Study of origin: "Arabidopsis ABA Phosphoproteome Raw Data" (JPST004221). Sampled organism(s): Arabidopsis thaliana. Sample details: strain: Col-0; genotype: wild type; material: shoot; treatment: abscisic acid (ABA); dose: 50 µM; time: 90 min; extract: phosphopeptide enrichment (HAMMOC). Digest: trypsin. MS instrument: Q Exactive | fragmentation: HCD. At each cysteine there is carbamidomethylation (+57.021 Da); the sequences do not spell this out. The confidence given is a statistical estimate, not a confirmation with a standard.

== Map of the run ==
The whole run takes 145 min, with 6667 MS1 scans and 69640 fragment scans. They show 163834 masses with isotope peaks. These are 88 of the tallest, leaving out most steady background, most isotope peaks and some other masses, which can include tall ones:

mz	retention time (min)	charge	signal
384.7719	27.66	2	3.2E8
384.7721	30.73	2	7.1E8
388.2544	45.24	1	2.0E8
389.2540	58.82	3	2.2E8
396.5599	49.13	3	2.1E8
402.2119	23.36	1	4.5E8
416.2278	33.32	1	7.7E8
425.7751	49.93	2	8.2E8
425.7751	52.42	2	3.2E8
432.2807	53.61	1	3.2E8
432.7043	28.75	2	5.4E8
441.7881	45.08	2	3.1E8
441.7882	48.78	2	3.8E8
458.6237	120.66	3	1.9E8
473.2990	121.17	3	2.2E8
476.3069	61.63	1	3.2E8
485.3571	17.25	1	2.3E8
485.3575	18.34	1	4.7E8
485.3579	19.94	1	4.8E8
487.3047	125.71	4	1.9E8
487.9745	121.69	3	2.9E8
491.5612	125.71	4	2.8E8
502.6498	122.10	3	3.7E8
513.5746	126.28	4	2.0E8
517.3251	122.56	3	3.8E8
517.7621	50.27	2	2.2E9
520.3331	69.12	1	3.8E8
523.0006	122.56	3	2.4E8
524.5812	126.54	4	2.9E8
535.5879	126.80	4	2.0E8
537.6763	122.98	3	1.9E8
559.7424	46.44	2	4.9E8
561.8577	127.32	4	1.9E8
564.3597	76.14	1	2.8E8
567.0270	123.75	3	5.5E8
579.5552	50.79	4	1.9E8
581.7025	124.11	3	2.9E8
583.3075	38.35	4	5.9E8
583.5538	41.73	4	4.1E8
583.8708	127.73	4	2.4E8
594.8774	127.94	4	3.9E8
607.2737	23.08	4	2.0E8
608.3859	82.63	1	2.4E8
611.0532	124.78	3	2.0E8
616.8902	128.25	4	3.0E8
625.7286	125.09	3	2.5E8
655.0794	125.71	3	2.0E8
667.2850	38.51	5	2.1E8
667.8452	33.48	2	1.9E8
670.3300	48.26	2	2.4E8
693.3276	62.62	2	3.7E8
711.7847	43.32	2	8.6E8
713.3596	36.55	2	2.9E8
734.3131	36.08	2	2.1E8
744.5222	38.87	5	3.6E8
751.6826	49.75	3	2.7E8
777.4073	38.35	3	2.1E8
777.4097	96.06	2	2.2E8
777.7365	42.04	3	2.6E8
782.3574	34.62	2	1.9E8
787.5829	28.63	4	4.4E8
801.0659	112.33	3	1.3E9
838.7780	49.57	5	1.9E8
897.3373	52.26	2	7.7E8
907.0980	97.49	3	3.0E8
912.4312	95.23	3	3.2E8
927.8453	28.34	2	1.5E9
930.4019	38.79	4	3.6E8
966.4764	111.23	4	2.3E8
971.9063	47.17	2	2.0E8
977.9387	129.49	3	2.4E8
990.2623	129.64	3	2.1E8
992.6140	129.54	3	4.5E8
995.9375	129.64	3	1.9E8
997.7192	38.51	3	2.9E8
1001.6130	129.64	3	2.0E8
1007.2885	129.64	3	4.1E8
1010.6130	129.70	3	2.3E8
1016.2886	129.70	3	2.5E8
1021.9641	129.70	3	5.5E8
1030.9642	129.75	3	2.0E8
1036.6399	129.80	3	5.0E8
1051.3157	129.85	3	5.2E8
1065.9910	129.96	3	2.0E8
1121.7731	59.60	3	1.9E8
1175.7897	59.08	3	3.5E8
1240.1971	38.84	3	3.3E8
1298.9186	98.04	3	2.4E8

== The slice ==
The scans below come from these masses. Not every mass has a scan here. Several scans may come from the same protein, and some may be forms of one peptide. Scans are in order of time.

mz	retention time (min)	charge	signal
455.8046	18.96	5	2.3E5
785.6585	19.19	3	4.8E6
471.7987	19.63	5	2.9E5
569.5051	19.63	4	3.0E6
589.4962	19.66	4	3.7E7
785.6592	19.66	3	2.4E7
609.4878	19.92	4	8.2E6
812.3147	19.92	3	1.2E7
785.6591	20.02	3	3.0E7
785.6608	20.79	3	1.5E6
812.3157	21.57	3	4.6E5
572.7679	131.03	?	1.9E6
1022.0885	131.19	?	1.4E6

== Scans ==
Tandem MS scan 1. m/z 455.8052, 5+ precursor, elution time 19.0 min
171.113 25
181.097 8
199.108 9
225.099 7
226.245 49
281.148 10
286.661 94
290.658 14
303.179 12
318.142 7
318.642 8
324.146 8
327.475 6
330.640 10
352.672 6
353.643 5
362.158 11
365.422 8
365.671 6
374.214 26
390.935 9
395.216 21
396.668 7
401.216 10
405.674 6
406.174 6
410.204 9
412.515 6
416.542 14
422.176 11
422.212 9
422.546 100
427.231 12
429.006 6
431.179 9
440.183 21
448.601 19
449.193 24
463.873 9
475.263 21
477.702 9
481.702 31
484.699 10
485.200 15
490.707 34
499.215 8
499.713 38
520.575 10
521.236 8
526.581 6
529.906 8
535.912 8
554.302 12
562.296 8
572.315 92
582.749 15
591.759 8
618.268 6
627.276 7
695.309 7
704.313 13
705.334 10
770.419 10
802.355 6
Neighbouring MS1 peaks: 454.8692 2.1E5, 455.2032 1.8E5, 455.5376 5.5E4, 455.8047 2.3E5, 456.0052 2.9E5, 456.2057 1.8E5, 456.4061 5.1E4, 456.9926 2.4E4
Putative peptide: HSHHHSSSTPSAAT(ph)PTPTAGAR
P(correct): 65%
Runners-up: HSHHHS(ph)SSTPSAATPTPTAGAR, probability 10%; HSHHHSSST(ph)PSAATPTPTAGAR, probability 5%; HSHHHSS(ph)STPSAATPTPTAGAR, probability 5%
The site of the modification is ambiguous.
Source protein: Universal stress protein PHOS34 (PHOS34, Q8L4N1)
Marked peaks for the first candidate:
* 286.661 = y6++
* 572.315 = y6
* 499.713 = b9++
* 490.707 = b9-H2O++
* 374.214 = y4
* 171.113 = internal-TP-CO
* 449.193 = b8++
* 475.263 = y5
* 440.183 = b8-H2O++
* 582.749 = b11-H2O++
* 704.313 = b14-H3PO4++
* 554.302 = y6-H2O
* 303.179 = y3
* 427.231 = y9-H3PO4++
* 362.158 = b3
* 770.419 = y8
* 199.108 = internal-TP
* 181.097 = internal-TP-H2O
* 499.215 = b4
* 318.642 = b5++
* 591.759 = b11++
* 396.668 = b7-H2O++
* 627.276 = b12++
* 225.099 = b2
* 618.268 = b5-H2O
* 406.174 = b7++ isotope
* 405.674 = b7++

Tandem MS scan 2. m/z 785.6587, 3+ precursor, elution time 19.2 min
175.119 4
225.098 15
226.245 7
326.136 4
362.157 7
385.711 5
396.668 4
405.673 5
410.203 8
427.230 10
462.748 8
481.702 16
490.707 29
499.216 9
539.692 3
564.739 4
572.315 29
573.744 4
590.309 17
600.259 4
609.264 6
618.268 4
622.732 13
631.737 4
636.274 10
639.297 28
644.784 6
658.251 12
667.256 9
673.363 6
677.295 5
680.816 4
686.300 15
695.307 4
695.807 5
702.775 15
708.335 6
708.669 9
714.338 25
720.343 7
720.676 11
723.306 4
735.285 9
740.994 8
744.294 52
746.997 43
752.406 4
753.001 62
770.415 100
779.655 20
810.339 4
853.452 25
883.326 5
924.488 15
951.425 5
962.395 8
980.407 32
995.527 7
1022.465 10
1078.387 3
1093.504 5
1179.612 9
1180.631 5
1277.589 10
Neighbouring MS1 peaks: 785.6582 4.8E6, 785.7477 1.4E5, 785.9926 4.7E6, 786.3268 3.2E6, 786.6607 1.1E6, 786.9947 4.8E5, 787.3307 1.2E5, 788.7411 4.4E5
Putative peptide: HSHHHSSST(ph)PSAAT(ph)PTPTAGAR
P(correct): 75%
Runners-up: HSHHHSSS(ph)TPSAAT(ph)PTPTAGAR, probability 15%; HSHHHSS(ph)STPSAAT(ph)PTPTAGAR, probability 10%
The site of the modification is ambiguous.
Source protein: Universal stress protein PHOS34 (PHOS34, Q8L4N1)
Marked peaks for the first candidate:
* 770.415 = y8
* 753.001 = precursor-H3PO4+++
* 744.294 = b14-H3PO4++
* 980.407 = b9-H3PO4
* 490.707 = b9-H3PO4++
* 572.315 = y6
* 639.297 = y13++
* 853.452 = y9-H3PO4
* 779.655 = precursor-H2O+++
* 590.309 = y13-H3PO4++
* 924.488 = y10-H3PO4
* 702.775 = b13++
* 225.098 = b2
* 622.732 = b11-H2O++
* 658.251 = b12-H2O++
* 1022.465 = y10
* 427.230 = y9-H3PO4++
* 1277.589 = y13
* 636.274 = b5
* 1179.612 = y13-H3PO4
* 499.216 = b4
* 667.256 = b12++
* 462.748 = y10-H3PO4++
* 995.527 = y11-H3PO4
* 362.157 = b3
* 673.363 = y7
* 951.425 = y9
* 883.326 = b16-H2O++
* 385.711 = y8++
* 405.673 = b7++
* 1093.504 = y11
* 695.307 = a6
* 175.119 = y1
* 631.737 = b11++
* 396.668 = b7-H2O++
* 618.268 = b5-H2O
* 680.816 = y14-H3PO4++
* 752.406 = y8-H2O
* 810.339 = b7
* 723.306 = b6
* 539.692 = b9++
* 1078.387 = b9

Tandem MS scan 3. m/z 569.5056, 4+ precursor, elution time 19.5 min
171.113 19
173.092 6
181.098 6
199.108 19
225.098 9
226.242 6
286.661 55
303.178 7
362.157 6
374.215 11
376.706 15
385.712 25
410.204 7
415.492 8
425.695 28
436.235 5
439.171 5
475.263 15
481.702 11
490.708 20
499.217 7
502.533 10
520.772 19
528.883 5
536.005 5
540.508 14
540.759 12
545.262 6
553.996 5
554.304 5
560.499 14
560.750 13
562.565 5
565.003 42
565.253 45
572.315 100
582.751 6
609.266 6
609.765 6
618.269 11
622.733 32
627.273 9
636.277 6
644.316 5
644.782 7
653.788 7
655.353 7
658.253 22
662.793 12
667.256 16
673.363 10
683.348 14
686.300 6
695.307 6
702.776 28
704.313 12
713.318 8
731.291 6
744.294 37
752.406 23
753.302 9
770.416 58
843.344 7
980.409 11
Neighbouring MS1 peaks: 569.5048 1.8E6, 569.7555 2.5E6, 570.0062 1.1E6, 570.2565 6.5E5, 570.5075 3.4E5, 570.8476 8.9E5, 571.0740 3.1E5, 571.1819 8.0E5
Putative peptide: HSHHHS(ph)SSTPSAATPTPTAGAR
P(correct): 25%
Runners-up: HSHHHSS(ph)STPSAATPTPTAGAR, probability 25%; HSHHHSSST(ph)PSAATPTPTAGAR, probability 25%; HSHHHSSS(ph)TPSAATPTPTAGAR, probability 20%
The site of the modification is ambiguous.
Source protein: Universal stress protein PHOS34 (PHOS34, Q8L4N1)
Marked peaks for the first candidate:
* 572.315 = y6
* 770.416 = y8
* 286.661 = y6++
* 565.253 = precursor-NH3++++
* 565.003 = precursor-H2O++++
* 744.294 = b14-H2O++
* 622.733 = b11-H2O++
* 702.776 = b13++
* 385.712 = y8++
* 752.406 = y8-H2O
* 658.253 = b12-H2O++
* 490.708 = b9-H3PO4++
* 199.108 = internal-TP
* 171.113 = internal-TP-CO
* 667.256 = b12++
* 376.706 = y8-H2O++
* 475.263 = y5
* 704.313 = b14-H3PO4++
* 980.409 = b9-H3PO4
* 374.215 = y4
* 618.269 = b5-H2O
* 673.363 = y7
* 502.533 = b14+++
* 753.302 = b14++
* 225.098 = b2
* 713.318 = y21+++
* 653.788 = b13-H3PO4++
* 655.353 = y7-H2O
* 303.178 = y3
* 499.217 = b4
* 843.344 = b16-H2O++
* 582.751 = b11-H3PO4++
* 362.157 = b3
* 636.277 = b5
* 181.098 = internal-TP-H2O
* 173.092 = internal-AT
* 436.235 = y9++
* 554.304 = y6-H2O

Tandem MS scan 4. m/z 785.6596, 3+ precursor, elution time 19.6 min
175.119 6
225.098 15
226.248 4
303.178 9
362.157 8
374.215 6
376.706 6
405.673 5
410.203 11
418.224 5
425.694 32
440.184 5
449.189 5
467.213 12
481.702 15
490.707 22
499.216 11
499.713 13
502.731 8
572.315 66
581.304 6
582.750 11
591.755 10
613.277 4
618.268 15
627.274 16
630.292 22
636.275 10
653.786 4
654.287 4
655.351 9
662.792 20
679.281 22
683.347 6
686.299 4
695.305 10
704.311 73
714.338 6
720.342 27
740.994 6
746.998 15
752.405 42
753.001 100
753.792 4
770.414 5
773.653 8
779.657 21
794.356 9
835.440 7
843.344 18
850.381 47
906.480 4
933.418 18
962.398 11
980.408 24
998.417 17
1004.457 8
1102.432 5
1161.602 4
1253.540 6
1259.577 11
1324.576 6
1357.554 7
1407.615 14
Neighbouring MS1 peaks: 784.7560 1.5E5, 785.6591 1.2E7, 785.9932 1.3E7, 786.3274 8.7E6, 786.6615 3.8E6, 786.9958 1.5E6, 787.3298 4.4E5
Putative peptide: HSHHHSSSTPSAAT(ph)PT(ph)PTAGAR
P(correct): 99%
Runners-up: none in contention
Source protein: Universal stress protein PHOS34 (PHOS34, Q8L4N1)
Marked peaks:
* 753.001 = precursor-H3PO4+++
* 704.311 = b14-H3PO4++
* 572.315 = y6
* 850.381 = y8
* 752.405 = y8-H3PO4
* 425.694 = y8++
* 980.408 = b9-H2O
* 630.292 = y13-H3PO4++
* 490.707 = b9-H2O++
* 679.281 = y13++
* 779.657 = precursor-H2O+++
* 662.792 = b13++
* 933.418 = y9-H3PO4
* 843.344 = b16-H3PO4++
* 998.417 = b9
* 627.274 = b12++
* 618.268 = b5-H2O
* 225.098 = b2
* 1407.615 = b14-H3PO4
* 499.713 = b9++
* 467.213 = y9-H3PO4++
* 499.216 = b4
* 582.750 = b11-H2O++
* 1259.577 = y13-H3PO4
* 591.755 = b11++
* 636.275 = b5
* 303.178 = y3
* 655.351 = y7-H3PO4
* 362.157 = b3
* 502.731 = y10-H3PO4++
* 1004.457 = y10-H3PO4
* 1357.554 = y13
* 1324.576 = b13
* 1253.540 = b12
* 175.119 = y1
* 374.215 = y4
* 376.706 = y8-H3PO4++
* 1102.432 = y10
* 405.673 = b7++
* 449.189 = b8++
* 440.184 = b8-H2O++
* 654.287 = b13-H2O++ isotope
* 653.786 = b13-H2O++

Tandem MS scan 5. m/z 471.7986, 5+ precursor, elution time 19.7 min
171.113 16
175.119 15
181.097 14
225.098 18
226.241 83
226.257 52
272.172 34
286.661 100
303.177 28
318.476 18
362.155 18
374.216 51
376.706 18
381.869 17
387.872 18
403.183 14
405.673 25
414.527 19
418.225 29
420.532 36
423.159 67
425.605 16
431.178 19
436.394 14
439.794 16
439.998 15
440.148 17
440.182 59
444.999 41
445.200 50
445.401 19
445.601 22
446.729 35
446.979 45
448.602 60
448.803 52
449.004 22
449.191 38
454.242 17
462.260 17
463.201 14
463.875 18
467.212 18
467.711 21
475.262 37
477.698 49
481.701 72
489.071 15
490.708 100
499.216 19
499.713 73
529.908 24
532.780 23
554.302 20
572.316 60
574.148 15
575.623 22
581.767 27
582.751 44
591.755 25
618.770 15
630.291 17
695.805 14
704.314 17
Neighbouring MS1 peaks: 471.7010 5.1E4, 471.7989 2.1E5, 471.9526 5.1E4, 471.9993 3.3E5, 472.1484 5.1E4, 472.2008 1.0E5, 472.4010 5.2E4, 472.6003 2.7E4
The same neutral mass as scan 4, at another charge and at about the same time. The peaks in common include that scan's b7++, b8++, b9++, b11++, y1, y3, y4 and y6.
Putative peptide: HSHHHSSSTPSAAT(ph)PT(ph)PTAGAR
P(correct): 85%
Runners-up: HSHHHSSSTPS(ph)AATPT(ph)PTAGAR, probability 5%
The site of the modification is ambiguous.
Source protein: Universal stress protein PHOS34 (PHOS34, Q8L4N1)
Marked peaks for the first candidate:
* 286.661 = y6++
* 490.708 = b9-H2O++
* 499.713 = b9++
* 572.316 = y6
* 440.182 = b8-H2O++
* 374.216 = y4
* 582.751 = b11-H2O++
* 449.191 = b8++
* 475.262 = y5
* 303.177 = y3
* 581.767 = y12-H3PO4++
* 591.755 = b11++
* 405.673 = b7++
* 467.711 = y9-H3PO4++ isotope
* 554.302 = y6-H2O
* 499.216 = b4
* 362.155 = b3
* 376.706 = y8-H3PO4++
* 225.098 = b2
* 467.212 = y9-H3PO4++
* 704.314 = b14-H3PO4++
* 630.291 = y13-H3PO4++
* 175.119 = y1

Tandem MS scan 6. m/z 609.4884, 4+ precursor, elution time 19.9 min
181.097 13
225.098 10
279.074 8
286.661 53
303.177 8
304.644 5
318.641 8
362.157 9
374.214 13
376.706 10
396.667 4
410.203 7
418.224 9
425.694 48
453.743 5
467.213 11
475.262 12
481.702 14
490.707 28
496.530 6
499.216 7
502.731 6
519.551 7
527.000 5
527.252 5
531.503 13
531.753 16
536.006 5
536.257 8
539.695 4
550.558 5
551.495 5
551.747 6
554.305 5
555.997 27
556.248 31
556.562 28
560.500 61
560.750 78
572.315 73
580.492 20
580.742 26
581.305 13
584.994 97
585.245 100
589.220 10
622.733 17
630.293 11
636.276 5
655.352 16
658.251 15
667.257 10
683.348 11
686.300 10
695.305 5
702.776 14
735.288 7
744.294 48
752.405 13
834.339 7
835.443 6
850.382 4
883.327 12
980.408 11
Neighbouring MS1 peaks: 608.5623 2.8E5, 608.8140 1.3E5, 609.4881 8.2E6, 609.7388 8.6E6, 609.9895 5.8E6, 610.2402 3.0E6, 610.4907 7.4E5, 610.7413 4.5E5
Putative peptide: HSHHHS(ph)SSTPSAAT(ph)PT(ph)PTAGAR
P(correct): 45%
Runners-up: HSHHHSS(ph)STPSAAT(ph)PT(ph)PTAGAR, probability 35%; HSHHHSSST(ph)PSAAT(ph)PT(ph)PTAGAR, probability 5%; HSHHHSSS(ph)TPSAAT(ph)PT(ph)PTAGAR, probability 5%
The site of the modification is ambiguous.
Source protein: Universal stress protein PHOS34 (PHOS34, Q8L4N1)
Marked peaks for the first candidate:
* 585.245 = precursor-H3PO4++++ isotope
* 584.994 = precursor-H3PO4++++
* 572.315 = y6
* 286.661 = y6++
* 744.294 = b14-H3PO4++
* 425.694 = y8++
* 490.707 = b9-H3PO4++
* 622.733 = b11-H2O++
* 655.352 = y7-H3PO4
* 658.251 = b12-H2O++
* 702.776 = b13++
* 752.405 = y8-H3PO4
* 374.214 = y4
* 475.262 = y5
* 883.327 = b16-H3PO4++
* 467.213 = y9-H3PO4++
* 630.293 = y13-H3PO4++
* 980.408 = b9-H3PO4
* 376.706 = y8-H3PO4++
* 667.257 = b12++
* 225.098 = b2
* 362.157 = b3
* 318.641 = b5++
* 279.074 = internal-T(ph)P
* 303.177 = y3
* 499.216 = b4
* 502.731 = y10-H3PO4++
* 636.276 = b5
* 554.305 = y6-H2O
* 850.382 = y8
* 539.695 = b9++
* 396.667 = b7-H3PO4++

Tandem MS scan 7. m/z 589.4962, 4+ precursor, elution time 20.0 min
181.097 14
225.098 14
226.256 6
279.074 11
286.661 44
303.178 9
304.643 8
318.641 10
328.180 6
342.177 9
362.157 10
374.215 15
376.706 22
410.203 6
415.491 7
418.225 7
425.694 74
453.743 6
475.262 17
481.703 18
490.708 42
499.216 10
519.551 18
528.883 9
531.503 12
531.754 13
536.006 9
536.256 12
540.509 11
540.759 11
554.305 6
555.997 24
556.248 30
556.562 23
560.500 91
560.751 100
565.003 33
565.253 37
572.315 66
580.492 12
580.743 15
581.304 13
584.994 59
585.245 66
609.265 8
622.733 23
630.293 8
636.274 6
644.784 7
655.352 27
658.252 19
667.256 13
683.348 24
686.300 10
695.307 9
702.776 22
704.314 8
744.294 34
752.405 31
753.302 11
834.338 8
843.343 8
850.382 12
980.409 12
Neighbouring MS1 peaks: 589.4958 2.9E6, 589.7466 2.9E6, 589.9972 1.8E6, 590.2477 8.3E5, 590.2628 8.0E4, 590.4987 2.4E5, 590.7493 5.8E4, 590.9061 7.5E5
Putative peptide: HSHHHSSST(ph)PSAATPT(ph)PTAGAR
P(correct): 30%
Runners-up: HSHHHSSS(ph)TPSAATPT(ph)PTAGAR, probability 20%; HSHHHS(ph)SSTPSAATPT(ph)PTAGAR, probability 20%; HSHHHSS(ph)STPSAATPT(ph)PTAGAR, probability 15%
The site of the modification is ambiguous.
Source protein: Universal stress protein PHOS34 (PHOS34, Q8L4N1)
Marked peaks for the first candidate:
* 425.694 = y8++
* 572.315 = y6
* 585.245 = precursor-NH3++++
* 584.994 = precursor-H2O++++
* 286.661 = y6++
* 490.708 = b9-H3PO4++
* 565.253 = precursor-H3PO4++++ isotope
* 744.294 = b14-H2O++
* 565.003 = precursor-H3PO4++++
* 752.405 = y8-H3PO4
* 655.352 = y7-H3PO4
* 622.733 = b11-H2O++
* 702.776 = b13++
* 376.706 = y8-H3PO4++
* 658.252 = b12-H2O++
* 475.262 = y5
* 374.215 = y4
* 225.098 = b2
* 667.256 = b12++
* 850.382 = y8
* 980.409 = b9-H3PO4
* 279.074 = internal-T(ph)P
* 753.302 = b14++
* 499.216 = b4
* 362.157 = b3
* 318.641 = b5++
* 303.178 = y3
* 630.293 = y13-H2O++
* 704.314 = b14-H3PO4++
* 843.343 = b16-H3PO4++
* 636.274 = b5
* 328.180 = y7-H3PO4++
* 554.305 = y6-H2O

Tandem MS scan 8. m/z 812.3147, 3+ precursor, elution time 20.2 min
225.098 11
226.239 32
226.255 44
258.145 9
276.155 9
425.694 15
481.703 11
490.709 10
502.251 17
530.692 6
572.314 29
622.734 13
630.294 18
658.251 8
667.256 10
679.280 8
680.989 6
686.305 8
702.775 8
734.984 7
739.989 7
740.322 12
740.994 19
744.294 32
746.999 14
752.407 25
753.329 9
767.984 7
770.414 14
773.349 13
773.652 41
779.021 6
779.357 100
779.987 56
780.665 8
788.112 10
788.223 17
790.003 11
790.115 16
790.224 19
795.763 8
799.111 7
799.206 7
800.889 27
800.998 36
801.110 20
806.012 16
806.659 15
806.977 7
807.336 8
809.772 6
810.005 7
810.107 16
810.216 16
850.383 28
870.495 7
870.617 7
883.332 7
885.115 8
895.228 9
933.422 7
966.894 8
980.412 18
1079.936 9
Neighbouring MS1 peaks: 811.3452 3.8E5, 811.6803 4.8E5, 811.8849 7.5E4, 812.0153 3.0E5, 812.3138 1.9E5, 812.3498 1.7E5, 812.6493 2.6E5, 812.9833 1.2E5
Putative peptide: HSHHHS(ph)SSTPSAAT(ph)PT(ph)PTAGAR
P(correct): 20%
Runners-up: HSHHHSS(ph)STPSAAT(ph)PT(ph)PTAGAR, probability 15%; HSHHHSSST(ph)PSAAT(ph)PT(ph)PTAGAR, probability 15%; HSHHHSSS(ph)TPSAAT(ph)PT(ph)PTAGAR, probability 10%; anything else, probability 40%
The site of the modification is ambiguous.
Source protein: Universal stress protein PHOS34 (PHOS34, Q8L4N1), if the peptide is right
Marked peaks for the first candidate:
* 744.294 = b14-H3PO4++
* 572.314 = y6
* 850.383 = y8
* 752.407 = y8-H3PO4
* 630.294 = y13-H3PO4++
* 980.412 = b9-H3PO4
* 425.694 = y8++
* 622.734 = b11-H2O++
* 225.098 = b2
* 490.709 = b9-H3PO4++
* 667.256 = b12++
* 753.329 = y7
* 658.251 = b12-H2O++
* 679.280 = y13++
* 702.775 = b13++
* 883.332 = b16-H3PO4++
* 933.422 = y9-H3PO4
* 530.692 = b9-H2O++

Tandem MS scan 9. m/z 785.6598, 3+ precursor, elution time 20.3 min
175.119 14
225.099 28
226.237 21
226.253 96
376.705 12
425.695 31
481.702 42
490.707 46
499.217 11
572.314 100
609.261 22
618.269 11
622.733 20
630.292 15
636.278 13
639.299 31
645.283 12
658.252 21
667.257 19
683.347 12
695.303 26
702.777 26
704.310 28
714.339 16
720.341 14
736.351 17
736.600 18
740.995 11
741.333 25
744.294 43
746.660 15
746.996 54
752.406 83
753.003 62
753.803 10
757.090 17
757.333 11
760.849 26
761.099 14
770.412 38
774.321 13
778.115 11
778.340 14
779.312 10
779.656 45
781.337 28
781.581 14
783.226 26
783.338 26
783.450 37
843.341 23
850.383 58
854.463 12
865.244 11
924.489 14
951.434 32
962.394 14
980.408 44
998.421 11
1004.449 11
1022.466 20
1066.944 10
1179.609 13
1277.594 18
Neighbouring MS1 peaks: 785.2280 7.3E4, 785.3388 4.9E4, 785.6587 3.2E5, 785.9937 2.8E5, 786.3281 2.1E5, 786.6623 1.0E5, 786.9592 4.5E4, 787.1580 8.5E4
Putative peptide: HSHHHS(ph)SSTPSAATPT(ph)PTAGAR
P(correct): 30%
Runners-up: HSHHHSSST(ph)PSAATPT(ph)PTAGAR, probability 20%; HSHHHSS(ph)STPSAATPT(ph)PTAGAR, probability 20%; HSHHHSSS(ph)TPSAATPT(ph)PTAGAR, probability 15%
The site of the modification is ambiguous.
Source protein: Universal stress protein PHOS34 (PHOS34, Q8L4N1)
Marked peaks for the first candidate:
* 572.314 = y6
* 752.406 = y8-H3PO4
* 753.003 = precursor-H3PO4+++
* 850.383 = y8
* 490.707 = b9-H3PO4++
* 779.656 = precursor-H2O+++
* 980.408 = b9-H3PO4
* 744.294 = b14-H2O++
* 951.434 = y9
* 639.299 = y13++
* 425.695 = y8++
* 225.099 = b2
* 704.310 = b14-H3PO4++
* 702.777 = b13++
* 843.341 = b16-H3PO4++
* 658.252 = b12-H2O++
* 622.733 = b11-H2O++
* 1022.466 = y10
* 667.257 = b12++
* 1277.594 = y13
* 630.292 = y13-H2O++
* 175.119 = y1
* 924.489 = y10-H3PO4
* 1179.609 = y13-H3PO4
* 636.278 = b5
* 376.705 = y8-H3PO4++
* 618.269 = b5-H2O
* 1004.449 = y10-H2O
* 499.217 = b4

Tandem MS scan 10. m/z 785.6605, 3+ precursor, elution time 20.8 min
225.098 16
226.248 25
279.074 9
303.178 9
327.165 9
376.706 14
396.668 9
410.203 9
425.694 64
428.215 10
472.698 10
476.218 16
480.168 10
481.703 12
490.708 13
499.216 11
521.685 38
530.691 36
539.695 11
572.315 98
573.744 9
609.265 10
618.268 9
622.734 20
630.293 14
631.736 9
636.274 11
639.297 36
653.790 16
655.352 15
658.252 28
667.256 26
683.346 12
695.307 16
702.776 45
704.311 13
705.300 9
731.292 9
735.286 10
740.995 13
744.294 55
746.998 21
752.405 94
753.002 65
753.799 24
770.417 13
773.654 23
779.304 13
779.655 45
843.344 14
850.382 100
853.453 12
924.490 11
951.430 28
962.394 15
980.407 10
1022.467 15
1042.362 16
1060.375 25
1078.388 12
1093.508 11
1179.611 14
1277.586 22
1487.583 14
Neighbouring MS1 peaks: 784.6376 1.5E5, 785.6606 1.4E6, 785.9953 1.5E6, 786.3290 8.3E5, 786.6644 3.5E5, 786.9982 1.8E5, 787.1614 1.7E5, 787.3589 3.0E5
Same precursor as scan 4. A modification may sit on another residue here, which would move the fragments between the two sites. The peaks in common include that scan's b2, b4, b5, y3, y6, y8 and y8++.
Putative peptide: HSHHHS(ph)SSTPSAATPT(ph)PTAGAR
P(correct): 55%
Runners-up: HSHHHSS(ph)STPSAATPT(ph)PTAGAR, probability 45%
The site of the modification is ambiguous.
Source protein: Universal stress protein PHOS34 (PHOS34, Q8L4N1)
Marked peaks for the first candidate:
* 850.382 = y8
* 572.315 = y6
* 752.405 = y8-H3PO4
* 753.002 = precursor-H3PO4+++
* 425.694 = y8++
* 744.294 = b14-H2O++
* 779.655 = precursor-H2O+++
* 702.776 = b13++
* 639.297 = y13++
* 530.691 = b9-H2O++
* 658.252 = b12-H2O++
* 951.430 = y9
* 667.256 = b12++
* 1060.375 = b9-H2O
* 1277.586 = y13
* 622.734 = b11-H2O++
* 225.098 = b2
* 653.790 = b13-H3PO4++
* 476.218 = y9++
* 655.352 = y7-H3PO4
* 1022.467 = y10
* 376.706 = y8-H3PO4++
* 630.293 = y13-H2O++
* 1179.611 = y13-H3PO4
* 1487.583 = b14-H2O
* 843.344 = b16-H3PO4++
* 704.311 = b14-H3PO4++
* 490.708 = b9-H3PO4++
* 853.453 = y9-H3PO4
* 1078.388 = b9
* 636.274 = b5
* 924.490 = y10-H3PO4
* 499.216 = b4
* 1093.508 = y11
* 539.695 = b9++
* 980.407 = b9-H3PO4
* 428.215 = internal-PSAAT
* 480.168 = b8-H2O++
* 618.268 = b5-H2O
* 631.736 = b11++
* 303.178 = y3
* 705.300 = b6-H3PO4
* 327.165 = internal-PSAA
* 396.668 = b7-H3PO4++
* 279.074 = internal-PT(ph)

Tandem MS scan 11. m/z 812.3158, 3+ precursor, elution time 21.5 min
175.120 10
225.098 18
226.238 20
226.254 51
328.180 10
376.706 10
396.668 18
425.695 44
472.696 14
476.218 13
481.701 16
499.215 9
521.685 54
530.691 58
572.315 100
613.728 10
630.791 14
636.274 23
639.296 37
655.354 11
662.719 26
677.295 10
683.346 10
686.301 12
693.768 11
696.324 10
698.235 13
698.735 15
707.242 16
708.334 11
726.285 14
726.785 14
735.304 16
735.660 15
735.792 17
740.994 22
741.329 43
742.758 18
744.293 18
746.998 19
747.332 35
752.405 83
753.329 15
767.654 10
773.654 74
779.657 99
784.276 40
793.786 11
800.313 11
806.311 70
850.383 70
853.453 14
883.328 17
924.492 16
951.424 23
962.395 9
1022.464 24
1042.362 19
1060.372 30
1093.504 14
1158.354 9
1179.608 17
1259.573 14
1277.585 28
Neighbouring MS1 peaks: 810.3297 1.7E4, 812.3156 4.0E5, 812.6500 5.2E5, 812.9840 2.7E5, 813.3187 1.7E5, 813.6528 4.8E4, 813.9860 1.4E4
Putative peptide: HSHHHS(ph)SST(ph)PSAATPT(ph)PTAGAR
P(correct): 30%
Runners-up: HSHHHS(ph)SS(ph)TPSAATPT(ph)PTAGAR, probability 20%; HSHHHSS(ph)ST(ph)PSAATPT(ph)PTAGAR, probability 15%; HSHHHS(ph)S(ph)STPSAATPT(ph)PTAGAR, probability 15%; anything else, probability 20%
The site of the modification is ambiguous.
Source protein: Universal stress protein PHOS34 (PHOS34, Q8L4N1)
Marked peaks for the first candidate:
* 572.315 = y6
* 779.657 = precursor-H3PO4+++
* 752.405 = y8-H3PO4
* 806.311 = precursor-H2O+++
* 850.383 = y8
* 530.691 = b9-H3PO4++
* 425.695 = y8++
* 784.276 = b14-H2O++
* 639.296 = y13++
* 1060.372 = b9-H3PO4
* 1277.585 = y13
* 662.719 = b11-H2O++
* 1022.464 = y10
* 951.424 = y9
* 636.274 = b5
* 742.758 = b13++
* 744.293 = b14-H3PO4++
* 396.668 = b7-H3PO4++
* 225.098 = b2
* 1179.608 = y13-H3PO4
* 883.328 = b16-H3PO4++
* 924.492 = y10-H3PO4
* 707.242 = b12++
* 753.329 = y7
* 698.735 = b12-H2O++ isotope
* 1093.504 = y11
* 853.453 = y9-H3PO4
* 630.791 = y13-NH3++
* 1259.573 = y13-H2O
* 698.235 = b12-H2O++
* 476.218 = y9++
* 693.768 = b13-H3PO4++
* 655.354 = y7-H3PO4
* 175.120 = y1
* 328.180 = y7-H3PO4++
* 376.706 = y8-H3PO4++
* 499.215 = b4
* 1158.354 = b9

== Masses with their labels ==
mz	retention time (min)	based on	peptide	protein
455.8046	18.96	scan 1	HSHHHSSSTPSAAT(ph)PTPTAGAR (site uncertain)	PHOS34
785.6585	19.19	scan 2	HSHHHSSST(ph)PSAAT(ph)PTPTAGAR (site uncertain)	PHOS34
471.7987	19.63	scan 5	HSHHHSSSTPSAAT(ph)PT(ph)PTAGAR (site uncertain)	PHOS34
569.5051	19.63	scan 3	HSHHHS(ph)SSTPSAATPTPTAGAR (site uncertain)	PHOS34
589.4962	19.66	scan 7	HSHHHSSST(ph)PSAATPT(ph)PTAGAR (site uncertain)	PHOS34
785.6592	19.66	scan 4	HSHHHSSSTPSAAT(ph)PT(ph)PTAGAR	PHOS34
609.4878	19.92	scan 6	HSHHHS(ph)SSTPSAAT(ph)PT(ph)PTAGAR (site uncertain)	PHOS34
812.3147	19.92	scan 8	HSHHHS(ph)SSTPSAAT(ph)PT(ph)PTAGAR (only a guess)	PHOS34, if the peptide is right
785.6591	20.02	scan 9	HSHHHS(ph)SSTPSAATPT(ph)PTAGAR (site uncertain)	PHOS34
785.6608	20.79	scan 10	HSHHHS(ph)SSTPSAATPT(ph)PTAGAR (site uncertain)	PHOS34
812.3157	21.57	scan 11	HSHHHS(ph)SST(ph)PSAATPT(ph)PTAGAR (site uncertain)	PHOS34
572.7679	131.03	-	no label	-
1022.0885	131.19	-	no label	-